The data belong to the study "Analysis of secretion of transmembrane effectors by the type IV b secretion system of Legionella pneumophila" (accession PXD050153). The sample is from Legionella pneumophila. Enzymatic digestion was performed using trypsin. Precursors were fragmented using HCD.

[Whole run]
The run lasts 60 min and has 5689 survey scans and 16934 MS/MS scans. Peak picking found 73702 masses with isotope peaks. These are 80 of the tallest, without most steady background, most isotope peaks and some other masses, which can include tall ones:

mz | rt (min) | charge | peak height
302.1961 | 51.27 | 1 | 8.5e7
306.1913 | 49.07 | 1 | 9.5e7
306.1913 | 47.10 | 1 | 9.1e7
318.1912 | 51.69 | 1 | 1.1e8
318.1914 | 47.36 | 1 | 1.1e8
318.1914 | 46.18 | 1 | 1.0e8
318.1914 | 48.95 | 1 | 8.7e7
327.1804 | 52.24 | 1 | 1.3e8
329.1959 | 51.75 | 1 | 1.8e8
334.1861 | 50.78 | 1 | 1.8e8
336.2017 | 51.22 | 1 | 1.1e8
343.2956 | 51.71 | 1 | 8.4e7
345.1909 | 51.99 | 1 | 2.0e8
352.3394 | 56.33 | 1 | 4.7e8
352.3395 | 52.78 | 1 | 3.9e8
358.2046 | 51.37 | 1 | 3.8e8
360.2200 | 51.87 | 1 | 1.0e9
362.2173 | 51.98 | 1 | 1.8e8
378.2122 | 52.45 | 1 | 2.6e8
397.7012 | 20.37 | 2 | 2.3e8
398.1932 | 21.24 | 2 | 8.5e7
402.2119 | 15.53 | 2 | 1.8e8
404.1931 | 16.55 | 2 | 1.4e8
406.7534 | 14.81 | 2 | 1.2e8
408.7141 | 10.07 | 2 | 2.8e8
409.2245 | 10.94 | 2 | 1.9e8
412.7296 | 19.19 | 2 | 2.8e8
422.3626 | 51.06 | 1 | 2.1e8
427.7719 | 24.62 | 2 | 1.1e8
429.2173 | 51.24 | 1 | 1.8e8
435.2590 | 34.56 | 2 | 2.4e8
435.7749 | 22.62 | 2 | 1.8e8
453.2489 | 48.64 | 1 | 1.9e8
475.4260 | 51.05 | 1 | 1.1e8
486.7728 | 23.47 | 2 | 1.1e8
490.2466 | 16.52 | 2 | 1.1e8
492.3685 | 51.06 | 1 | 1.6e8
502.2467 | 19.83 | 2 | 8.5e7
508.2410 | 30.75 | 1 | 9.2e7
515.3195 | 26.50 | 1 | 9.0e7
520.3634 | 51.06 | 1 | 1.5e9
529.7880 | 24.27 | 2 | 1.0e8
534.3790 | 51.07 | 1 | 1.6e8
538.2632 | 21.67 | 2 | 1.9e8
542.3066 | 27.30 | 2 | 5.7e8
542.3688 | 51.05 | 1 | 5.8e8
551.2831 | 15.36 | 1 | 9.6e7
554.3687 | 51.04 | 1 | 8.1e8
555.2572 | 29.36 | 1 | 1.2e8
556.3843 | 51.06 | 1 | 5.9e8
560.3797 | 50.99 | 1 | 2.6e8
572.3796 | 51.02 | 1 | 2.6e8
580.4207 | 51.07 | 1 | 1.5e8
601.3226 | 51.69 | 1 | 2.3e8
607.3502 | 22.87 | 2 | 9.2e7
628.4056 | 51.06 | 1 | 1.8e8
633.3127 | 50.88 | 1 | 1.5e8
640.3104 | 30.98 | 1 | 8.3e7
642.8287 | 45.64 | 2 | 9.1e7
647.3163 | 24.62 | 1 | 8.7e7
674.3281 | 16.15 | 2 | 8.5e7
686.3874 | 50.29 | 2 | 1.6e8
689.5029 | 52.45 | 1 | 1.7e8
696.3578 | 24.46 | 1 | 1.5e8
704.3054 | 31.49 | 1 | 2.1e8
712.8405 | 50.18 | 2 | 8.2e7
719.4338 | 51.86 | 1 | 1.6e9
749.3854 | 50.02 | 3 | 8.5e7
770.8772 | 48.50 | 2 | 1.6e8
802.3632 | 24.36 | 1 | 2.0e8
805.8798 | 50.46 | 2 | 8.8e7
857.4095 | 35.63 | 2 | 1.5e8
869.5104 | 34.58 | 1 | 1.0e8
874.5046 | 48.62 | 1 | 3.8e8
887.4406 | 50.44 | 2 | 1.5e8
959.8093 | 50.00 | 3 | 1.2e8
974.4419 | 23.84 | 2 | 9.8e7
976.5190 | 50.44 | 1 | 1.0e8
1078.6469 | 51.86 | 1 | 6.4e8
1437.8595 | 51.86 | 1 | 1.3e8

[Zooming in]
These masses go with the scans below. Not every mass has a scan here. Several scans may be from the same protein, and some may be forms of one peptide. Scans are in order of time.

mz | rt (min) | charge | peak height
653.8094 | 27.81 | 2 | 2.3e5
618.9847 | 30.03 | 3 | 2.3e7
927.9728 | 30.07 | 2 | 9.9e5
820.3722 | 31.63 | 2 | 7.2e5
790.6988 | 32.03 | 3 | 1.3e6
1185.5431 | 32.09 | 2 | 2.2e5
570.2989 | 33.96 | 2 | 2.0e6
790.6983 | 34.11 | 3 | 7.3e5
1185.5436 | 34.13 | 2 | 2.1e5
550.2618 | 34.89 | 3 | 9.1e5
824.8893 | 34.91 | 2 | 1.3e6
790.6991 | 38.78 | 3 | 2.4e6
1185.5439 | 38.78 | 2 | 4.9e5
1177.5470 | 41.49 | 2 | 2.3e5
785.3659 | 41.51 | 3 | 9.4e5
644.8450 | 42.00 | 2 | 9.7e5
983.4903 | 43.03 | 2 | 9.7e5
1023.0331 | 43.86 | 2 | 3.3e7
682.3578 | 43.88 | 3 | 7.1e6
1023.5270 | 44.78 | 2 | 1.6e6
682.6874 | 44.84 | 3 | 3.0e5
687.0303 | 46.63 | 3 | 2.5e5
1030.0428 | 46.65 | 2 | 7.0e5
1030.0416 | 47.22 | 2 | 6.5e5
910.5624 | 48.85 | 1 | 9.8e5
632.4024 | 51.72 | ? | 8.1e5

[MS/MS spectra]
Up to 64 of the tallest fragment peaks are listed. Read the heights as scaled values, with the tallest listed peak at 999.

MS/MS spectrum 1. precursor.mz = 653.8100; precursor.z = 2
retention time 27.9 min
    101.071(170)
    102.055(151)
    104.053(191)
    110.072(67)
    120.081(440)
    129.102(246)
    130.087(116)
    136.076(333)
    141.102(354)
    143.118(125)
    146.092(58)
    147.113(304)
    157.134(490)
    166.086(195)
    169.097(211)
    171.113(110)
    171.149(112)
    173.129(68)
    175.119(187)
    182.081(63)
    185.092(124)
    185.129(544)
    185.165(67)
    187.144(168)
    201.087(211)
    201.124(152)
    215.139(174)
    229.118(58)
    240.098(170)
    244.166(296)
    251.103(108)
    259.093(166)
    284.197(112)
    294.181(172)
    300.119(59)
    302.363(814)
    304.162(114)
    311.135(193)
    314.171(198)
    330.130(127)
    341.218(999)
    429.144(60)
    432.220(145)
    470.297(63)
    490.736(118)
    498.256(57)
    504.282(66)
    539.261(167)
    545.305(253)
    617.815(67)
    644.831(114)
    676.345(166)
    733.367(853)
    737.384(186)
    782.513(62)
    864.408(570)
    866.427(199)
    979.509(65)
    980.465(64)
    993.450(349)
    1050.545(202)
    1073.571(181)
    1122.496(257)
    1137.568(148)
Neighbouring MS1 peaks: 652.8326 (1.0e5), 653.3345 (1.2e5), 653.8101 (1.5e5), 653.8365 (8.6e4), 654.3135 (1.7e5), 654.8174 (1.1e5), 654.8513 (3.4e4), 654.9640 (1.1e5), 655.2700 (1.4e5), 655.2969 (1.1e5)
Assignments: {"101.07": "imm. Q", "102.06": "imm. E", "104.05": "imm. M", "157.13": "a2", "175.12": "y1", "185.13": "b2", "304.16": "y2", "314.17": "b3", "330.13": "internal-AEE", "432.22": "y3", "545.31": "y4", "676.35": "y5", "733.37": "y6", "864.41": "y7", "993.45": "y8", "1122.50": "y9"}
Suggested sequence: LAEEMGMLQER [near certain, 99%]
From: ATP synthase subunit beta (atpD, Q5ZRA1)

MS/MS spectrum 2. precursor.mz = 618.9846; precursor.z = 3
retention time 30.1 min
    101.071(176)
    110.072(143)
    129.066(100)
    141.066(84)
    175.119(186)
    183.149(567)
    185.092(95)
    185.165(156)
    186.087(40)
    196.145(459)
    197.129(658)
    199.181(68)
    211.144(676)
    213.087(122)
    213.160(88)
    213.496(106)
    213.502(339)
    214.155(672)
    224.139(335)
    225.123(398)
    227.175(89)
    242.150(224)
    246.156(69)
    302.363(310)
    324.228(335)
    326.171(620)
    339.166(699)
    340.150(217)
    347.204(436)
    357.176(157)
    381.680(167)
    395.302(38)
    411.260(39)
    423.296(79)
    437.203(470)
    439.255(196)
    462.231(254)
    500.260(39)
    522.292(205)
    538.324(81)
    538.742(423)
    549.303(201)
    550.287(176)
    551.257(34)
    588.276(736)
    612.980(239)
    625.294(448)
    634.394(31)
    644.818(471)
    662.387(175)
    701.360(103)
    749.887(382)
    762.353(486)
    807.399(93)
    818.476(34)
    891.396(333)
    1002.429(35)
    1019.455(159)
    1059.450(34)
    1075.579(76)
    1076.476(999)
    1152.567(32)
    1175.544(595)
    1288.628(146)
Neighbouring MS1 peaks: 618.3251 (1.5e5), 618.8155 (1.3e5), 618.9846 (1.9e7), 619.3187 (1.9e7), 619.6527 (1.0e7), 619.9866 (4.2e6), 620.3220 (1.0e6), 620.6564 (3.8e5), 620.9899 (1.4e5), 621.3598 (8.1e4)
Assignments: {"101.07": "a1", "110.07": "imm. H", "175.12": "y1", "183.15": "internal-PL-CO", "185.09": "internal-DP-CO", "185.17": "internal-IV-CO", "186.09": "internal-GQ", "199.18": "internal-LI-CO", "211.14": "internal-PL", "213.09": "internal-DP", "213.16": "internal-IV", "214.16": "a2", "224.14": "b2-H2O", "225.12": "b2-NH3", "227.18": "internal-LI", "242.15": "b2", "246.16": "y2", "324.23": "internal-PLI", "326.17": "internal-LDP", "339.17": "b3-H2O", "340.15": "b3-NH3", "347.20": "y3", "357.18": "b3", "381.68": "y6^2", "423.30": "internal-PLIV", "437.20": "b4-NH3", "439.26": "internal-LDPL", "462.23": "y4", "500.26": "y13^3", "538.74": "y9^2", "549.30": "b5-H2O", "550.29": "b5-NH3", "588.28": "y10^2", "612.98": "prec-H2O^3", "625.29": "y5", "644.82": "y11^2", "662.39": "b6-H2O", "701.36": "y12^2", "749.89": "y13^2", "762.35": "y6", "807.40": "y14^2", "818.48": "b8-H2O", "891.40": "y7", "1002.43": "y8-NH3", "1019.46": "y8", "1059.45": "y9-NH3", "1075.58": "b10-H2O", "1076.48": "y9", "1175.54": "y10", "1288.63": "y11"}
Suggested sequence: QLDPLIVGQEHYDTAR [near certain, 99%]
From: ATP synthase subunit beta (atpD, Q5ZRA1)

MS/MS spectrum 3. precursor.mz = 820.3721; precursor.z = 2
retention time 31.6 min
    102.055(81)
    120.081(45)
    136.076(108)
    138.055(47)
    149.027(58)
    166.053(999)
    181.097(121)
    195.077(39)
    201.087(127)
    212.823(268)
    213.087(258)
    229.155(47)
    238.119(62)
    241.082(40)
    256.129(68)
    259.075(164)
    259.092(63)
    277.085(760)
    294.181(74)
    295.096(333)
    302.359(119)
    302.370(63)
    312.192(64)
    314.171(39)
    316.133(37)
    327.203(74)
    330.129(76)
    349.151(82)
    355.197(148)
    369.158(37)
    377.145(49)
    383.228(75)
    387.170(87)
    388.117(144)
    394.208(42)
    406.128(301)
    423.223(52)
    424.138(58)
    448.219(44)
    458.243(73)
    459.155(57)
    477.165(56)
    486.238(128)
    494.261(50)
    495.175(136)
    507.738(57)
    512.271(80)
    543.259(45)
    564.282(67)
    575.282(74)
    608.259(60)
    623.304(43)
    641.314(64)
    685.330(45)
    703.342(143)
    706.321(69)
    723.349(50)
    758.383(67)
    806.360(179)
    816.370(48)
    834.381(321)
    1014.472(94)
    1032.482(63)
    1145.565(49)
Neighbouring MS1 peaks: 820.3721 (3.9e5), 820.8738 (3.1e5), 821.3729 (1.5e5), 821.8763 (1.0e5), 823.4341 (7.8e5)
Assignments: {"102.06": "imm. E", "136.08": "imm. Y", "166.05": "y1", "201.09": "internal-AE", "238.12": "internal-PSA-H2O", "241.08": "internal-EE-H2O", "256.13": "internal-PSA", "259.09": "internal-EE", "277.09": "y2-H2O", "294.18": "internal-PTL-H2O", "295.10": "y2", "312.19": "internal-PTL", "314.17": "internal-LAE", "316.13": "b3", "330.13": "internal-AEE", "349.15": "internal-GYQ", "355.20": "internal-PSAV", "369.16": "b4-H2O", "383.23": "internal-PTLA", "387.17": "b4", "406.13": "y3-H2O", "424.14": "y3", "448.22": "internal-VGYQ", "458.24": "a5", "477.17": "y4-H2O", "486.24": "b5", "495.18": "y4", "512.27": "internal-PTLAE", "543.26": "b6", "575.28": "internal-PSAVGY", "608.26": "y5", "641.31": "internal-PTLAEE", "706.32": "b7", "806.36": "y7", "816.37": "b8-H2O", "834.38": "b8", "1014.47": "b10-H2O", "1032.48": "b10", "1145.57": "b11"}
Suggested sequence: MPSAVGYQPTLAEEM[+15.9949] [near certain, 99%]
From: ATP synthase subunit beta (atpD, Q5ZRA1)

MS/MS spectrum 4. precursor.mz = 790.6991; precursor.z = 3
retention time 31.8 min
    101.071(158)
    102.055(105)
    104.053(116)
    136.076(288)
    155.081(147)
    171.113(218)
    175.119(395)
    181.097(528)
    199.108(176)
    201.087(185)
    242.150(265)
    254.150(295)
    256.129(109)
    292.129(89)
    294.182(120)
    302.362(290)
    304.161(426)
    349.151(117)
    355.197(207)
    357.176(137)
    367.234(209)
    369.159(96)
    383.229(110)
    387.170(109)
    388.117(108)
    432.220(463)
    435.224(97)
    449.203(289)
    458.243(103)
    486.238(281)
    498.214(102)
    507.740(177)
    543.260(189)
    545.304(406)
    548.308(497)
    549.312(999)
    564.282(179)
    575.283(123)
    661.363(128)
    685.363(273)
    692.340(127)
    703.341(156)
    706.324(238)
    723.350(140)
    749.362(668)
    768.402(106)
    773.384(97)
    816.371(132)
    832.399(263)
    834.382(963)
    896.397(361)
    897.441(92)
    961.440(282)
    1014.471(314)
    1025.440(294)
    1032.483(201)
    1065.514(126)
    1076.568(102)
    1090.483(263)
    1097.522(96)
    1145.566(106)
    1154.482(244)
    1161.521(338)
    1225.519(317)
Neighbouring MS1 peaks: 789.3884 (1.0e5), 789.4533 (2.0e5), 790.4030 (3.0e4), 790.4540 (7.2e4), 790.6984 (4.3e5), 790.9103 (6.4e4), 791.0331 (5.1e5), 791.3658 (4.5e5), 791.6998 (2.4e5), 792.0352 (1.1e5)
Relative to scan 3, this peptide measures about 730.35 Da heavier. Recurring here: scan 3's b4, b5, b6, b7, b8, b10 and b11. Moved by the same mass: scan 3's y1 to 896.40 (y7 here), y2 to 1025.44 (y8 here), y3 to 1154.48 (y9 here), y4 to 1225.52 (y10 here).
Assignments: {"101.07": "imm. Q", "102.06": "imm. E", "104.05": "imm. M", "136.08": "imm. Y", "171.11": "internal-AV", "175.12": "y1", "181.10": "internal-PT-H2O", "199.11": "internal-PT", "201.09": "internal-AE", "242.15": "internal-LQ", "256.13": "internal-PSA", "292.13": "internal-YQ", "304.16": "y2", "349.15": "internal-GYQ", "355.20": "internal-PSAV", "369.16": "b4-H2O", "383.23": "internal-PTLA", "387.17": "b4", "432.22": "y3", "458.24": "a5", "486.24": "b5", "543.26": "b6", "545.30": "y4", "575.28": "internal-PSAVGY", "685.36": "y6-CH4SO", "692.34": "y5", "706.32": "b7", "749.36": "y6", "816.37": "b8-H2O", "832.40": "y7-CH4SO", "834.38": "b8", "896.40": "y7", "961.44": "y8-CH4SO", "1014.47": "b10-H2O", "1025.44": "y8", "1032.48": "b10", "1090.48": "y9-CH4SO", "1145.57": "b11", "1154.48": "y9", "1161.52": "y10-CH4SO", "1225.52": "y10"}
Suggested sequence: MPSAVGYQPTLAEEM[+15.9949]GM[+15.9949]LQER [near certain, 99%]
From: ATP synthase subunit beta (atpD, Q5ZRA1)

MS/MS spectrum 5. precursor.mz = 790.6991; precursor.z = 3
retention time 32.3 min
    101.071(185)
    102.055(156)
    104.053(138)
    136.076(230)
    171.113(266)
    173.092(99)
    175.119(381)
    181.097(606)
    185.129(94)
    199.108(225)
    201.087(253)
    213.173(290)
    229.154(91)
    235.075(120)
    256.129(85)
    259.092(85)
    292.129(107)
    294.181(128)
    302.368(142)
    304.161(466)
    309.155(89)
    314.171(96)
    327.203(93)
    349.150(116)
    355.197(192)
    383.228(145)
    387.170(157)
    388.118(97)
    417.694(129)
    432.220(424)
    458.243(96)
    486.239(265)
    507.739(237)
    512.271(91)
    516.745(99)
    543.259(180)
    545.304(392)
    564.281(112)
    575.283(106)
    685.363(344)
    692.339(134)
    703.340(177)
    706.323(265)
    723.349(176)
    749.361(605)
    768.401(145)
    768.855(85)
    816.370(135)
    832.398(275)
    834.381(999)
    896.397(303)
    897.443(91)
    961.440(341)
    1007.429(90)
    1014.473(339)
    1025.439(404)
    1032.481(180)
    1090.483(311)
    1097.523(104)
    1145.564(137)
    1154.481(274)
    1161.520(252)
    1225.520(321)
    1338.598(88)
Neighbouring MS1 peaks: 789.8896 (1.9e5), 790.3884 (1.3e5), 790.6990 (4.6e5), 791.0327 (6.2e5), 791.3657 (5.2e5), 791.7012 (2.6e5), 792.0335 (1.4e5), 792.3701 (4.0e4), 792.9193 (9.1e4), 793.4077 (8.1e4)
The same precursor as scan 4. Recurring here: that scan's y3, y4, y5, y6, y7, y8, y9 and y10.
Assignments: {"101.07": "imm. Q", "102.06": "imm. E", "104.05": "imm. M", "136.08": "imm. Y", "171.11": "internal-AV", "173.09": "internal-AE-CO", "175.12": "y1", "181.10": "internal-PT-H2O", "185.13": "internal-LA", "199.11": "internal-PT", "201.09": "internal-AE", "256.13": "internal-PSA", "259.09": "internal-EE", "292.13": "internal-YQ", "304.16": "y2", "314.17": "internal-LAE", "349.15": "internal-GYQ", "355.20": "internal-PSAV", "383.23": "internal-PTLA", "387.17": "b4", "432.22": "y3", "458.24": "a5", "486.24": "b5", "512.27": "internal-PTLAE", "543.26": "b6", "545.30": "y4", "575.28": "internal-PSAVGY", "685.36": "y6-CH4SO", "692.34": "y5", "706.32": "b7", "749.36": "y6", "768.86": "y13^2", "816.37": "b8-H2O", "832.40": "y7-CH4SO", "834.38": "b8", "896.40": "y7", "961.44": "y8-CH4SO", "1007.43": "y8-H2O", "1014.47": "b10-H2O", "1025.44": "y8", "1032.48": "b10", "1090.48": "y9-CH4SO", "1145.56": "b11", "1154.48": "y9", "1161.52": "y10-CH4SO", "1225.52": "y10", "1338.60": "y11"}
Suggested sequence: MPSAVGYQPTLAEEM[+15.9949]GM[+15.9949]LQER [near certain, 98%]
From: ATP synthase subunit beta (atpD, Q5ZRA1)

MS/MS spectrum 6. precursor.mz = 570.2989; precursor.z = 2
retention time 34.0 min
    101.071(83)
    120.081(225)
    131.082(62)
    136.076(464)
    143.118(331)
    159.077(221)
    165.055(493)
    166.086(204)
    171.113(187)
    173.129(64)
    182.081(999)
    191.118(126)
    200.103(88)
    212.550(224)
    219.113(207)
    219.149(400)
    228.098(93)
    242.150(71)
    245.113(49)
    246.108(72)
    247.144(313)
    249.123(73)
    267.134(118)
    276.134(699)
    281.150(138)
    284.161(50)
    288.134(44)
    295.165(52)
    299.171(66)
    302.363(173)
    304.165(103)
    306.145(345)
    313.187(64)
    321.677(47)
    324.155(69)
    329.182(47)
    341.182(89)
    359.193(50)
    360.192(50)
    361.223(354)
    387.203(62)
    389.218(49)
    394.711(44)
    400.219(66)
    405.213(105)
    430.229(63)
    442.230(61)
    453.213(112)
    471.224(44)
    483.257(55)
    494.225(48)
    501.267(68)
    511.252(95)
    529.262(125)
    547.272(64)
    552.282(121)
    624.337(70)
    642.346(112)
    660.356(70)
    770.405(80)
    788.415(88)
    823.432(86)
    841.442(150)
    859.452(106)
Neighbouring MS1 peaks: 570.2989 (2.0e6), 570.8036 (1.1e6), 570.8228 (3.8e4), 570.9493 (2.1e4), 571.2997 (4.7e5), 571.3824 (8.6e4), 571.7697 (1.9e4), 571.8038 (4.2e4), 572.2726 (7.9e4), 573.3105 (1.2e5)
Assignments: {"101.07": "imm. Q", "131.08": "a2", "136.08": "imm. Y", "159.08": "b2", "182.08": "y1", "228.10": "b3-H2O", "246.11": "b3", "281.15": "y2", "299.17": "internal-QAV", "313.19": "internal-IQA", "329.18": "internal-SIQ", "341.18": "b4-H2O", "359.19": "b4", "400.22": "internal-SIQA", "430.23": "internal-TSIQ", "442.23": "b5-H2O", "529.26": "b6-H2O", "547.27": "b6", "642.35": "b7-H2O", "660.36": "b7", "770.41": "b8-H2O", "788.42": "b8", "841.44": "b9-H2O", "859.45": "b9"}
Suggested sequence: TGSITSIQAVY [very likely, 90%]
From: ATP synthase subunit beta (atpD, Q5ZRA1)

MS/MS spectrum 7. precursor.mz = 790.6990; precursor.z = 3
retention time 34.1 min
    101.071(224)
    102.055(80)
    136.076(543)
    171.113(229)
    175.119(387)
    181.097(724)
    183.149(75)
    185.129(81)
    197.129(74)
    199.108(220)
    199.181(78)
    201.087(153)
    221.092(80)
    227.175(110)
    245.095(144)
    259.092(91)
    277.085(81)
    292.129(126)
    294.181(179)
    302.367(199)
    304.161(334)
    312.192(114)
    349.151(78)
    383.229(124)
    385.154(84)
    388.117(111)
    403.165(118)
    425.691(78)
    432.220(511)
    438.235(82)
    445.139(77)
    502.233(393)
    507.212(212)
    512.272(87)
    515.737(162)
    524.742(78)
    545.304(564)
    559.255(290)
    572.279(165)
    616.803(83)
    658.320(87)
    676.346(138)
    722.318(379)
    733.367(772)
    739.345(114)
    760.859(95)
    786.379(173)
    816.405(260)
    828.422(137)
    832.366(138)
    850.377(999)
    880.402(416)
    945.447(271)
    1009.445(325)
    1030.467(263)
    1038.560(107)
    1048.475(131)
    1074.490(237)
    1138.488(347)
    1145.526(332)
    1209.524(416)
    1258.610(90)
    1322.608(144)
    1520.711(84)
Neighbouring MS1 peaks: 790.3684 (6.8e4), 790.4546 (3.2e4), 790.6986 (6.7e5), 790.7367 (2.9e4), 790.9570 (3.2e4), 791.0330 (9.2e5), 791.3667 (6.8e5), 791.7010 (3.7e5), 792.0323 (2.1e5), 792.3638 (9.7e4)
Same precursor as scan 4, but 2 min later. A modification may sit on another residue here, which would move the fragments between the two sites. Recurring here: scan 4's y1, y2, y3 and y4.
Assignments: {"101.07": "imm. Q", "102.06": "imm. E", "136.08": "imm. Y", "171.11": "internal-AV", "175.12": "y1", "181.10": "b2-CH4SO", "185.13": "internal-LA", "199.11": "internal-PT", "201.09": "internal-AE", "221.09": "internal-GY", "245.10": "b2", "259.09": "internal-EE", "277.09": "internal-EM[+15.9949]", "292.13": "internal-YQ", "294.18": "internal-PTL-H2O", "304.16": "y2", "312.19": "internal-PTL", "349.15": "internal-GYQ", "383.23": "internal-PTLA", "385.15": "b4-H2O", "403.17": "b4", "432.22": "y3", "438.24": "b5-CH4SO", "502.23": "b5", "512.27": "internal-PTLAE", "545.30": "y4", "559.26": "b6", "658.32": "b7-CH4SO", "676.35": "y5", "722.32": "b7", "733.37": "y6", "760.86": "y13^2", "786.38": "b8-CH4SO", "816.41": "y7-CH4SO", "832.37": "b8-H2O", "850.38": "b8", "880.40": "y7", "945.45": "y8-CH4SO", "1009.45": "y8", "1030.47": "b10-H2O", "1048.48": "b10", "1074.49": "y9-CH4SO", "1138.49": "y9", "1145.53": "y10-CH4SO", "1209.52": "y10", "1258.61": "y11-CH4SO", "1322.61": "y11", "1520.71": "y13"}
Suggested sequence: M[+15.9949]PSAVGYQPTLAEEM[+15.9949]GMLQER [near certain, 98%]
From: ATP synthase subunit beta (atpD, Q5ZRA1)

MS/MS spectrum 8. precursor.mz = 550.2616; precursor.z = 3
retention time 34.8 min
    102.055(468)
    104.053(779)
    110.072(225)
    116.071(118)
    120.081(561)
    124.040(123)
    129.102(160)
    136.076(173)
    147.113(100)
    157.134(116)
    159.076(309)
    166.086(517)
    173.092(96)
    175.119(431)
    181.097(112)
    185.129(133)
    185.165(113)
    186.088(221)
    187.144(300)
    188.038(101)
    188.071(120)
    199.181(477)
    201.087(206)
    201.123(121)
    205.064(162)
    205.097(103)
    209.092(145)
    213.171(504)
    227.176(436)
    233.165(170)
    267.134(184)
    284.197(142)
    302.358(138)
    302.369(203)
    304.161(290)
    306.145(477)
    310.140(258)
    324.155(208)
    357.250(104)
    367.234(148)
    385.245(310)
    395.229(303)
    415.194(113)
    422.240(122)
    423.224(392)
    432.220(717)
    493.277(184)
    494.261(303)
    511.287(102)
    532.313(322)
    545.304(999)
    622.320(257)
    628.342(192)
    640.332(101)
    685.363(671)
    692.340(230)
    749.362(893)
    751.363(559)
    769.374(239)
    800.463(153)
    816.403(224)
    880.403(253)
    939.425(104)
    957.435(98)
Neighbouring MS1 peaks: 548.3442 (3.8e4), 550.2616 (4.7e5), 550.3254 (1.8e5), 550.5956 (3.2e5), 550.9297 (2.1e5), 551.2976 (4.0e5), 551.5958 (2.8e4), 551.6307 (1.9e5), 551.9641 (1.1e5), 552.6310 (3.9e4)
Relative to scan 7, this peptide measures about 721.31 Da lighter. The peaks in common include that scan's y1, y2, y3, y4 and y7.
Assignments: {"102.06": "imm. E", "104.05": "imm. M", "157.13": "internal-LA-CO", "173.09": "internal-AE-CO", "175.12": "y1", "185.13": "internal-LA", "201.09": "internal-AE", "205.06": "internal-GM[+15.9949]", "209.09": "b2-NH3", "304.16": "y2", "310.14": "b3-NH3", "415.19": "y3-NH3", "422.24": "b4-H2O", "423.22": "b4-NH3", "432.22": "y3", "493.28": "b5-H2O", "494.26": "b5-NH3", "511.29": "b5", "545.30": "y4", "622.32": "b6-H2O", "628.34": "y5-CH4SO", "640.33": "b6", "685.36": "y6-CH4SO", "692.34": "y5", "749.36": "y6", "751.36": "b7-H2O", "769.37": "b7", "816.40": "y7-CH4SO", "880.40": "y7", "939.43": "b9-H2O", "957.44": "b9"}
Suggested sequence: QPTLAEEMGM[+15.9949]LQER [near certain, 99%]
From: ATP synthase subunit beta (atpD, Q5ZRA1)

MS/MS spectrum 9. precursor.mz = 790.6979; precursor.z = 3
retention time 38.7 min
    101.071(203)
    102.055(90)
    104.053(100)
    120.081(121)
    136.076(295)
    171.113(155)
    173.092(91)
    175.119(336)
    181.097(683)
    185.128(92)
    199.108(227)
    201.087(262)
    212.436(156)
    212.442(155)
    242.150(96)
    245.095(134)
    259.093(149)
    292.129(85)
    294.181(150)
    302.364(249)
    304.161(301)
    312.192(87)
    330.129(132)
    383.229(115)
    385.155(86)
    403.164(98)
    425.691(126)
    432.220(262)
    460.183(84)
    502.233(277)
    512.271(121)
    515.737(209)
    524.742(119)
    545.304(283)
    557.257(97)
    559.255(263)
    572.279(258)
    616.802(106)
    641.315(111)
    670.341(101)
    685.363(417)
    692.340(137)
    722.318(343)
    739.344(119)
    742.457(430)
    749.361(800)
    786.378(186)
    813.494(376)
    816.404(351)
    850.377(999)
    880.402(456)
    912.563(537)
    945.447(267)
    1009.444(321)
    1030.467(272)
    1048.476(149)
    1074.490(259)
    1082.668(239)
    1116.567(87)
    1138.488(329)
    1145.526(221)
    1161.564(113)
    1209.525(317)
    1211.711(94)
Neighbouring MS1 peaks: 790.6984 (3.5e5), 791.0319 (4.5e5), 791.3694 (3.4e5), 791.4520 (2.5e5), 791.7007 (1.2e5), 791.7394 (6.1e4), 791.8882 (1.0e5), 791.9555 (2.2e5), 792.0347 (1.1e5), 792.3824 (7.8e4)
Same precursor as scan 7, but 5 min later. A modification may sit on another residue here, which would move the fragments between the two sites. Shared peaks include scan 7's y1, y2, y3, y4, y7, y8, y9 and y10.
Assignments: {"101.07": "imm. Q", "102.06": "imm. E", "104.05": "imm. M", "136.08": "imm. Y", "171.11": "internal-AV", "173.09": "internal-AE-CO", "175.12": "y1", "181.10": "b2-CH4SO", "185.13": "internal-LA", "199.11": "internal-PT", "201.09": "internal-AE", "242.15": "internal-LQ", "245.10": "b2", "259.09": "internal-EE", "292.13": "internal-YQ", "294.18": "internal-PTL-H2O", "304.16": "y2", "312.19": "internal-PTL", "330.13": "internal-AEE", "383.23": "internal-PTLA", "385.16": "b4-H2O", "403.16": "b4", "432.22": "y3", "502.23": "b5", "512.27": "internal-PTLAE", "545.30": "y4", "559.26": "b6", "641.32": "internal-PTLAEE", "685.36": "y6-CH4SO", "692.34": "y5", "722.32": "b7", "749.36": "y6", "786.38": "b8-CH4SO", "816.40": "y7-CH4SO", "850.38": "b8", "880.40": "y7", "945.45": "y8-CH4SO", "1009.44": "y8", "1030.47": "b10-H2O", "1048.48": "b10", "1074.49": "y9-CH4SO", "1138.49": "y9", "1145.53": "y10-CH4SO", "1161.56": "b11", "1209.53": "y10"}
Suggested sequence: M[+15.9949]PSAVGYQPTLAEEMGM[+15.9949]LQER [near certain, 98%]
From: ATP synthase subunit beta (atpD, Q5ZRA1)

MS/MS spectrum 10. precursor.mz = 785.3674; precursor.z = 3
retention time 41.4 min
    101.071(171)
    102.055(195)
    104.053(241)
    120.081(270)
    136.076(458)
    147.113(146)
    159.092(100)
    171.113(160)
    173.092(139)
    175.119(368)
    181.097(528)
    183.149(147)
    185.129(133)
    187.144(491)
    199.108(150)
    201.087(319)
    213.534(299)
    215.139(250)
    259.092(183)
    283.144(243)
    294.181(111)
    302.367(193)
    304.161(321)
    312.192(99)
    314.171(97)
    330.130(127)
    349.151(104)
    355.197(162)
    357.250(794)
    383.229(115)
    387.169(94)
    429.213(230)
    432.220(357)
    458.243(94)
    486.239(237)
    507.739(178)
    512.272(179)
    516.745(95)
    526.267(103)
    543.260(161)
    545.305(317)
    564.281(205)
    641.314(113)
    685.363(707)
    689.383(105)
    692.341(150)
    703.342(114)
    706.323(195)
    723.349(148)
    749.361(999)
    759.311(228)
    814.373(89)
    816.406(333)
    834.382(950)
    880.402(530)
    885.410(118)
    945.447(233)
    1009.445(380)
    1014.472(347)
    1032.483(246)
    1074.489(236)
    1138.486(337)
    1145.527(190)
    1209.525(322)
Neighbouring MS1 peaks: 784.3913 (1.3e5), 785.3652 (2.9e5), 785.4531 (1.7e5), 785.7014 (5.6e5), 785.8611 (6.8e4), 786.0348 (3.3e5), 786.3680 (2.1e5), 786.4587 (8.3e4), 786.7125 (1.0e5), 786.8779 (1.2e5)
Against scan 9, the neutral mass is about 15.99 Da lighter. The peaks in common include that scan's y3, y4, y5, y6, y7, y8, y9 and y10. Moved by the same mass: scan 9's b4 to 387.17, b5 to 486.24, b6 to 543.26, b7 to 706.32, b8 to 834.38.
Assignments: {"101.07": "imm. Q", "102.06": "imm. E", "104.05": "imm. M", "136.08": "imm. Y", "171.11": "internal-AV", "173.09": "internal-AE-CO", "175.12": "y1", "181.10": "internal-PT-H2O", "185.13": "internal-LA", "187.14": "internal-TL-CO", "199.11": "internal-PT", "201.09": "internal-AE", "215.14": "internal-TL", "259.09": "internal-EE", "294.18": "internal-PTL-H2O", "304.16": "y2", "312.19": "internal-PTL", "314.17": "internal-LAE", "330.13": "internal-AEE", "349.15": "internal-GYQ", "355.20": "internal-PSAV", "383.23": "internal-PTLA", "387.17": "b4", "432.22": "y3", "458.24": "a5", "486.24": "b5", "512.27": "internal-PTLAE", "543.26": "b6", "545.31": "y4", "641.31": "internal-PTLAEE", "685.36": "y6-CH4SO", "692.34": "y5", "706.32": "b7", "749.36": "y6", "816.41": "y7-CH4SO", "834.38": "b8", "880.40": "y7", "945.45": "y8-CH4SO", "1009.45": "y8", "1014.47": "b10-H2O", "1032.48": "b10", "1074.49": "y9-CH4SO", "1138.49": "y9", "1145.53": "y10-CH4SO", "1209.53": "y10"}
Suggested sequence: MPSAVGYQPTLAEEMGM[+15.9949]LQER [near certain, 99%]
From: ATP synthase subunit beta (atpD, Q5ZRA1)

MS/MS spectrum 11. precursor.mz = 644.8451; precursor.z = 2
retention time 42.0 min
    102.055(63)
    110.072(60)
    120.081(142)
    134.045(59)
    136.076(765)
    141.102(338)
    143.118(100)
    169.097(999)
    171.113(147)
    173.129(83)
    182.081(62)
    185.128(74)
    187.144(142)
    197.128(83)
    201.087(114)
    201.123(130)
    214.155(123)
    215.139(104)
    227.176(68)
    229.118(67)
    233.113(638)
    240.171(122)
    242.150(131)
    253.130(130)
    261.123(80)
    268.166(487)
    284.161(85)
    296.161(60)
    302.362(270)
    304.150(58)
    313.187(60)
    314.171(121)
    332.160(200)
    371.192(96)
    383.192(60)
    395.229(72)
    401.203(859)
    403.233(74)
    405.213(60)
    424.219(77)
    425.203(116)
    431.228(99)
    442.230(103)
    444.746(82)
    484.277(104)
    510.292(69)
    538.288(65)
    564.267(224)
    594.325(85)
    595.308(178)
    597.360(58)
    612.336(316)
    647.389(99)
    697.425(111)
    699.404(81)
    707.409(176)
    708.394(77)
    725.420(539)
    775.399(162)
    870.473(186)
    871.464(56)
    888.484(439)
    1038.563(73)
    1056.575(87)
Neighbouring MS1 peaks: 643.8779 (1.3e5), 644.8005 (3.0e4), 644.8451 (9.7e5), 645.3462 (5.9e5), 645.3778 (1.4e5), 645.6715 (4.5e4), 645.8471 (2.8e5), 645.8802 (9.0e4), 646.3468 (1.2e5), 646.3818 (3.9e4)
Assignments: {"102.06": "imm. E", "134.05": "y1", "136.08": "imm. Y", "141.10": "internal-PA-CO", "143.12": "internal-LG-CO", "169.10": "internal-PA", "171.11": "internal-LG", "185.13": "internal-IA", "201.09": "internal-AE", "214.16": "a2", "233.11": "y2", "242.15": "b2", "261.12": "internal-YP", "268.17": "internal-PAV", "296.16": "b3-NH3", "304.15": "y3", "313.19": "b3", "314.17": "internal-IAE", "332.16": "internal-YPA", "371.19": "internal-AELG", "383.19": "y4-H2O", "401.20": "y4", "424.22": "b4-H2O", "425.20": "b4-NH3", "431.23": "internal-GIYP", "442.23": "b4", "538.29": "b5-NH3", "564.27": "y5", "594.33": "b6-H2O", "595.31": "b6-NH3", "612.34": "b6", "697.43": "a7", "707.41": "b7-H2O", "708.39": "b7-NH3", "725.42": "b7", "870.47": "b8-H2O", "871.46": "b8-NH3", "888.48": "b8", "1038.56": "b10-H2O", "1056.58": "b10"}
Suggested sequence: QIAELGIYPAVD [near certain, 99%]
From: ATP synthase subunit beta (atpD, Q5ZRA1)

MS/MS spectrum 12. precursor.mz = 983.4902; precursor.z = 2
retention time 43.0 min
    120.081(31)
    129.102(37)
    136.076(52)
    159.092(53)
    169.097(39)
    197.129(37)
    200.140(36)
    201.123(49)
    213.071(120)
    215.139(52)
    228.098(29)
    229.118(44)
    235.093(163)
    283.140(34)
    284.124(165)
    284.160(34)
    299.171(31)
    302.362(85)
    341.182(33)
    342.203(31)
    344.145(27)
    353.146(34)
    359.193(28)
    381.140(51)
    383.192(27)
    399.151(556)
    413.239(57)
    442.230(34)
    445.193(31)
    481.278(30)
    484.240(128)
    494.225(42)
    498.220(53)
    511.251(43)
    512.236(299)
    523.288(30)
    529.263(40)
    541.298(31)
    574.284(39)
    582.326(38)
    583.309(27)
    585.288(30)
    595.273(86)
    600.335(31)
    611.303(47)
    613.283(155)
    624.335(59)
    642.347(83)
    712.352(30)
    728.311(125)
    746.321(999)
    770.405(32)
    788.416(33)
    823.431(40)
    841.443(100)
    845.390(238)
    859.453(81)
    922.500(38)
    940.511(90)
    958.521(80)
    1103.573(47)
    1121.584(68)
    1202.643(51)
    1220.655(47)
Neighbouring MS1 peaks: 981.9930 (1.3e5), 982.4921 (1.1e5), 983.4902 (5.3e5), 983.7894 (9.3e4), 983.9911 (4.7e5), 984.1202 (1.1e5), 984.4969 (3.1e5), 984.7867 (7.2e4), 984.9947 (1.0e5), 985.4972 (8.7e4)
Compared with scan 6, this peptide measures about 826.38 Da heavier. Shared peaks include that scan's b4, b8 and b9.
Assignments: {"136.08": "imm. Y", "169.10": "internal-PA", "197.13": "internal-VP", "201.12": "internal-SI", "215.14": "internal-IT", "228.10": "b3-H2O", "229.12": "internal-DL", "235.09": "y2", "284.12": "internal-PAD", "299.17": "internal-QAV", "341.18": "b4-H2O", "344.15": "internal-DDL", "359.19": "b4", "383.19": "internal-VPAD", "399.15": "internal-PADD", "442.23": "b5-H2O", "445.19": "y4-H2O", "512.24": "internal-PADDL", "529.26": "b6-H2O", "613.28": "internal-PADDLT", "642.35": "b7-H2O", "728.31": "y7-H2O", "746.32": "y7", "770.41": "b8-H2O", "788.42": "b8", "841.44": "b9-H2O", "845.39": "y8", "859.45": "b9", "940.51": "b10-H2O", "958.52": "b10", "1103.57": "b11-H2O", "1121.58": "b11", "1202.64": "b12-H2O", "1220.66": "b12"}
Suggested sequence: TGSITSIQAVYVPADDLTD [very likely, 90%]
From: ATP synthase subunit beta (atpD, Q5ZRA1)

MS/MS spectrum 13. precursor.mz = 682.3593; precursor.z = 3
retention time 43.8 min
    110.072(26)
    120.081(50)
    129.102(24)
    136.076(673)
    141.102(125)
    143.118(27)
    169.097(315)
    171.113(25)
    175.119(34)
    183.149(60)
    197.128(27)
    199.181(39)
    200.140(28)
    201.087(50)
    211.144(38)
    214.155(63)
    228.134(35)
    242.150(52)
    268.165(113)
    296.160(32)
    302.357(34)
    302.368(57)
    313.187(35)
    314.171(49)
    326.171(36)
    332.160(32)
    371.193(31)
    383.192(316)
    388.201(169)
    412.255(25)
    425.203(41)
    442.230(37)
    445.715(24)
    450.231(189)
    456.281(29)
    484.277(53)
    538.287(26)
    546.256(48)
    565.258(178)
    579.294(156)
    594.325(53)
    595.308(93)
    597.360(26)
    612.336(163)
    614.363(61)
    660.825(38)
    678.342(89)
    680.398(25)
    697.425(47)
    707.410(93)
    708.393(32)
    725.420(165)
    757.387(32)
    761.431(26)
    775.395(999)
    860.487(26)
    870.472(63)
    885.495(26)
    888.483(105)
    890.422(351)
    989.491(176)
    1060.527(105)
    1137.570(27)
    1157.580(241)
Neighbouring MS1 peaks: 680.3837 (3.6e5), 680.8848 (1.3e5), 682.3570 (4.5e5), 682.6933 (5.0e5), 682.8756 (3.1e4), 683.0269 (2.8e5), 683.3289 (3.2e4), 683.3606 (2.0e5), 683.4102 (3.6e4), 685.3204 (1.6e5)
Relative to scan 11, this peptide measures about 756.38 Da heavier. Recurring here: scan 11's b2, b3, b4, b6, b7 and b8. Shifted by that mass: that scan's y1 to 890.42 (y8 here), y2 to 989.49 (y9 here), y3 to 1060.53 (y10 here), y4 to 1157.58 (y11 here).
Assignments: {"136.08": "imm. Y", "141.10": "internal-PA-CO", "143.12": "internal-LG-CO", "169.10": "internal-PA", "171.11": "internal-LG", "175.12": "y1", "183.15": "internal-PL-CO", "201.09": "internal-AE", "211.14": "internal-PL", "214.16": "a2", "242.15": "b2", "268.17": "internal-PAV", "296.16": "b3-NH3", "313.19": "b3", "314.17": "internal-IAE", "326.17": "internal-DPL", "332.16": "internal-YPA", "371.19": "internal-AELG", "383.19": "internal-PAVD", "388.20": "y7^2", "425.20": "b4-NH3", "442.23": "b4", "445.72": "y8^2", "450.23": "y4", "538.29": "b5-NH3", "565.26": "y5", "579.29": "y11^2", "594.33": "b6-H2O", "595.31": "b6-NH3", "612.34": "b6", "660.83": "y12^2", "678.34": "y6", "697.43": "a7", "707.41": "b7-H2O", "708.39": "b7-NH3", "725.42": "b7", "757.39": "y7-H2O", "775.40": "y7", "860.49": "a8", "870.47": "b8-H2O", "888.48": "b8", "890.42": "y8", "989.49": "y9", "1060.53": "y10", "1157.58": "y11"}
Suggested sequence: QIAELGIYPAVDPLDSTSR [near certain, 99%]
From: ATP synthase subunit beta (atpD, Q5ZRA1)

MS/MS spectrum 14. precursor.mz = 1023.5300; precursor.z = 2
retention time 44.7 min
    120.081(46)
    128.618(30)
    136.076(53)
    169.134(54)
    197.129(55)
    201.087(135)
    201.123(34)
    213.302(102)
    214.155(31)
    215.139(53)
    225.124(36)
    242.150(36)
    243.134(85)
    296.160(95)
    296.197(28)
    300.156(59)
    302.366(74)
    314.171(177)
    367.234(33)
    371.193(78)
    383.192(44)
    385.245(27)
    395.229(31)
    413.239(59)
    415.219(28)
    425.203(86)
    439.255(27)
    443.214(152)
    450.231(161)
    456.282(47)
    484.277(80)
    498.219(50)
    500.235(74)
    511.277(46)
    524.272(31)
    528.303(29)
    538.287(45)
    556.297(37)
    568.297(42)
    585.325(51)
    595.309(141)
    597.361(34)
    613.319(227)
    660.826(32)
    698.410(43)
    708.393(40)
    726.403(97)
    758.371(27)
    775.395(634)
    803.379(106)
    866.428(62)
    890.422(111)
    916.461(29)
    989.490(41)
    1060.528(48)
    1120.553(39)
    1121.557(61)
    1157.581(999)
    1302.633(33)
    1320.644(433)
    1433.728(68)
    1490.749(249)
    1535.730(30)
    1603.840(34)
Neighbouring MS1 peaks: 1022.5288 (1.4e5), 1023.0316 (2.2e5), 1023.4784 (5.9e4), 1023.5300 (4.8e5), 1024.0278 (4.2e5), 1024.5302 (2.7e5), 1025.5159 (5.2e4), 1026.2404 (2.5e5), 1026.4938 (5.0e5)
Compared with scan 13, the neutral mass is about 0.99 Da heavier. Shared peaks include that scan's y4, y7, y8, y9, y10, y11 and y12^2. Shifted by that mass: scan 13's b2 to 243.13, b3 to 314.17, b4 to 443.21, b6 to 613.32, b7 to 726.40.
Assignments: {"136.08": "imm. Y", "201.09": "internal-AE", "215.14": "a2", "225.12": "b2-H2O", "243.13": "b2", "296.16": "b3-H2O", "300.16": "internal-ELG", "314.17": "b3", "371.19": "internal-AELG", "383.19": "internal-PAVD", "413.24": "internal-ELGI", "415.22": "a4", "425.20": "b4-H2O", "443.21": "b4", "450.23": "y4", "528.30": "a5", "538.29": "b5-H2O", "556.30": "b5", "585.33": "a6", "595.31": "b6-H2O", "613.32": "b6", "660.83": "y12^2", "698.41": "a7", "708.39": "b7-H2O", "726.40": "b7", "758.37": "y7-NH3", "775.40": "y7", "890.42": "y8", "989.49": "y9", "1060.53": "y10", "1157.58": "y11", "1302.63": "y12-H2O", "1320.64": "y12", "1433.73": "y13", "1490.75": "y14", "1603.84": "y15"}
Suggested sequence: Q[+0.9840]IAELGIYPAVDPLDSTSR [near certain, 99%]
From: ATP synthase subunit beta (atpD, Q5ZRA1)

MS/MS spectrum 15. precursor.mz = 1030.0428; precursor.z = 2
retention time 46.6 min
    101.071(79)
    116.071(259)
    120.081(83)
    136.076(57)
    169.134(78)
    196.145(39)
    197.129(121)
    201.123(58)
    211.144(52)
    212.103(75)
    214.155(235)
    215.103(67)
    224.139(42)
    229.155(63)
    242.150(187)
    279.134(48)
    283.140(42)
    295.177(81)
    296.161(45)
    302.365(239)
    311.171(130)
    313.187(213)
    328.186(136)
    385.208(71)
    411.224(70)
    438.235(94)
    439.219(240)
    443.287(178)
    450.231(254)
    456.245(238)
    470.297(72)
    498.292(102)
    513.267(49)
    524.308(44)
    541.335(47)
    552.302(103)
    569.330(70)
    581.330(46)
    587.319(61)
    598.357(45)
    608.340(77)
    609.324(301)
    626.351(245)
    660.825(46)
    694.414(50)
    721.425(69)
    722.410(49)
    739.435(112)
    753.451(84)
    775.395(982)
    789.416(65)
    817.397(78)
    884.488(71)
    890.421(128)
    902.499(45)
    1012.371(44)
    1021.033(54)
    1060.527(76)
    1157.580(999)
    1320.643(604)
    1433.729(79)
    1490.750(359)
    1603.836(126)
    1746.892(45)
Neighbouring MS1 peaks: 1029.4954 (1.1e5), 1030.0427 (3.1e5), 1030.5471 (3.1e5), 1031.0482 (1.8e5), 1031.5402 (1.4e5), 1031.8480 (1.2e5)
Against scan 13, the neutral mass is about 14.01 Da heavier. Shared peaks include that scan's b2, b3, y4, y7, y8, y10, y11 and y12^2. Moved by the same mass: that scan's b4 to 456.25, b6 to 626.35, b7 to 739.44, b8 to 902.50.
Assignments: {"101.07": "a1", "136.08": "imm. Y", "211.14": "internal-PL", "214.16": "a2", "215.10": "internal-AE[+14.0157]", "224.14": "b2-H2O", "242.15": "b2", "295.18": "b3-H2O", "296.16": "b3-NH3", "313.19": "b3", "328.19": "internal-IAE[+14.0157]", "385.21": "internal-AE[+14.0157]LG", "438.24": "b4-H2O", "439.22": "b4-NH3", "450.23": "y4", "456.25": "b4", "541.34": "a5", "552.30": "b5-NH3", "569.33": "b5", "598.36": "a6", "608.34": "b6-H2O", "609.32": "b6-NH3", "626.35": "b6", "660.83": "y12^2", "721.43": "b7-H2O", "722.41": "b7-NH3", "739.44": "b7", "775.40": "y7", "884.49": "b8-H2O", "890.42": "y8", "902.50": "b8", "1021.03": "prec-H2O^2", "1060.53": "y10", "1157.58": "y11", "1320.64": "y12", "1433.73": "y13", "1490.75": "y14", "1603.84": "y15", "1746.89": "y16"}
Suggested sequence: QIAE[+14.0157]LGIYPAVDPLDSTSR [very likely, 90%]
From: ATP synthase subunit beta (atpD, Q5ZRA1)

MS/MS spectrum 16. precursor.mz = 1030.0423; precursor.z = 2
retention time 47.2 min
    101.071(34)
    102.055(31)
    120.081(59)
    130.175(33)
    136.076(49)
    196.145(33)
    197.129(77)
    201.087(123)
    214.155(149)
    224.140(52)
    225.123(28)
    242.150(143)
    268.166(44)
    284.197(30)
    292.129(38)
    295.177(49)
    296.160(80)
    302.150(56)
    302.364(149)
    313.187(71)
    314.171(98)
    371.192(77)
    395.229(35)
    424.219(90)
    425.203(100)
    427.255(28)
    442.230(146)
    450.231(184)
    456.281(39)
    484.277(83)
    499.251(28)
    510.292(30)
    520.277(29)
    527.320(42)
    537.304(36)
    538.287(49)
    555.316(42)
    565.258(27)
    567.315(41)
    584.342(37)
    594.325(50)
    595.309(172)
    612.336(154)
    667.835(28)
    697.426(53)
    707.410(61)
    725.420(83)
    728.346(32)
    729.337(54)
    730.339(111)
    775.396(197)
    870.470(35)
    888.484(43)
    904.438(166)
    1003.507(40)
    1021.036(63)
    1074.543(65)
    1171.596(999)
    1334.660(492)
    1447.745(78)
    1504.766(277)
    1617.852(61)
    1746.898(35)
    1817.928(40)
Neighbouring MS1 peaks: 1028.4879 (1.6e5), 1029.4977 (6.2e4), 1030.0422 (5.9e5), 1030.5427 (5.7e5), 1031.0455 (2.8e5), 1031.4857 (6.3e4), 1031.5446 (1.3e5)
Assignments: no ion series assigned
Suggested sequence: no confident match

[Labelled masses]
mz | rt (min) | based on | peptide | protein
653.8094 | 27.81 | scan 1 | LAEEMGMLQER | atpD
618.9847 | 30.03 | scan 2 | QLDPLIVGQEHYDTAR | atpD
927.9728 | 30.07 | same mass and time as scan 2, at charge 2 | QLDPLIVGQEHYDTAR | atpD
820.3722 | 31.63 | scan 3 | MPSAVGYQPTLAEEM[+15.9949] | atpD
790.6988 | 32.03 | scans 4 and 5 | MPSAVGYQPTLAEEM[+15.9949]GM[+15.9949]LQER | atpD
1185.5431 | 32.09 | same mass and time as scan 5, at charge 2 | MPSAVGYQPTLAEEM[+15.9949]GM[+15.9949]LQER | atpD
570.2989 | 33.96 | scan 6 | TGSITSIQAVY | atpD
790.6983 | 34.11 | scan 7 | M[+15.9949]PSAVGYQPTLAEEM[+15.9949]GMLQER | atpD
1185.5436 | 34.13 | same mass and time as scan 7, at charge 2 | M[+15.9949]PSAVGYQPTLAEEM[+15.9949]GMLQER | atpD
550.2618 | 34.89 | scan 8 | QPTLAEEMGM[+15.9949]LQER | atpD
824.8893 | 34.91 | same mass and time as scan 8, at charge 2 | QPTLAEEMGM[+15.9949]LQER | atpD
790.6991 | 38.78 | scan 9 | M[+15.9949]PSAVGYQPTLAEEMGM[+15.9949]LQER | atpD
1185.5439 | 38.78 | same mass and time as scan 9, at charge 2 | M[+15.9949]PSAVGYQPTLAEEMGM[+15.9949]LQER | atpD
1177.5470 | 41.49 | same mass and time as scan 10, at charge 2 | MPSAVGYQPTLAEEMGM[+15.9949]LQER | atpD
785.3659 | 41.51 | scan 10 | MPSAVGYQPTLAEEMGM[+15.9949]LQER | atpD
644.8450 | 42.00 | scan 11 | QIAELGIYPAVD | atpD
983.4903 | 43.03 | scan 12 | TGSITSIQAVYVPADDLTD | atpD
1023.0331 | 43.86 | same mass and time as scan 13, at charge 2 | QIAELGIYPAVDPLDSTSR | atpD
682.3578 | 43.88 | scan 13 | QIAELGIYPAVDPLDSTSR | atpD
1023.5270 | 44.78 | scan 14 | Q[+0.9840]IAELGIYPAVDPLDSTSR | atpD
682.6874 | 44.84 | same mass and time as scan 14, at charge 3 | Q[+0.9840]IAELGIYPAVDPLDSTSR | atpD
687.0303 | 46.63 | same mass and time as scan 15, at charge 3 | QIAE[+14.0157]LGIYPAVDPLDSTSR | atpD
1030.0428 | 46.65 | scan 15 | QIAE[+14.0157]LGIYPAVDPLDSTSR | atpD
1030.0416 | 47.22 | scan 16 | unknown | -
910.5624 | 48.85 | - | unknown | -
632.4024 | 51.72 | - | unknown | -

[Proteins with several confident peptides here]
- Scans 1, 2, 3, 4, 5, 6, 7, 8, 9, 10, 11, 12, 13, 14 and 15: 9 peptides of ATP synthase subunit beta (atpD, Q5ZRA1). These scans cover residues 260-280, 286-304 and 323-357 of its 458 residues.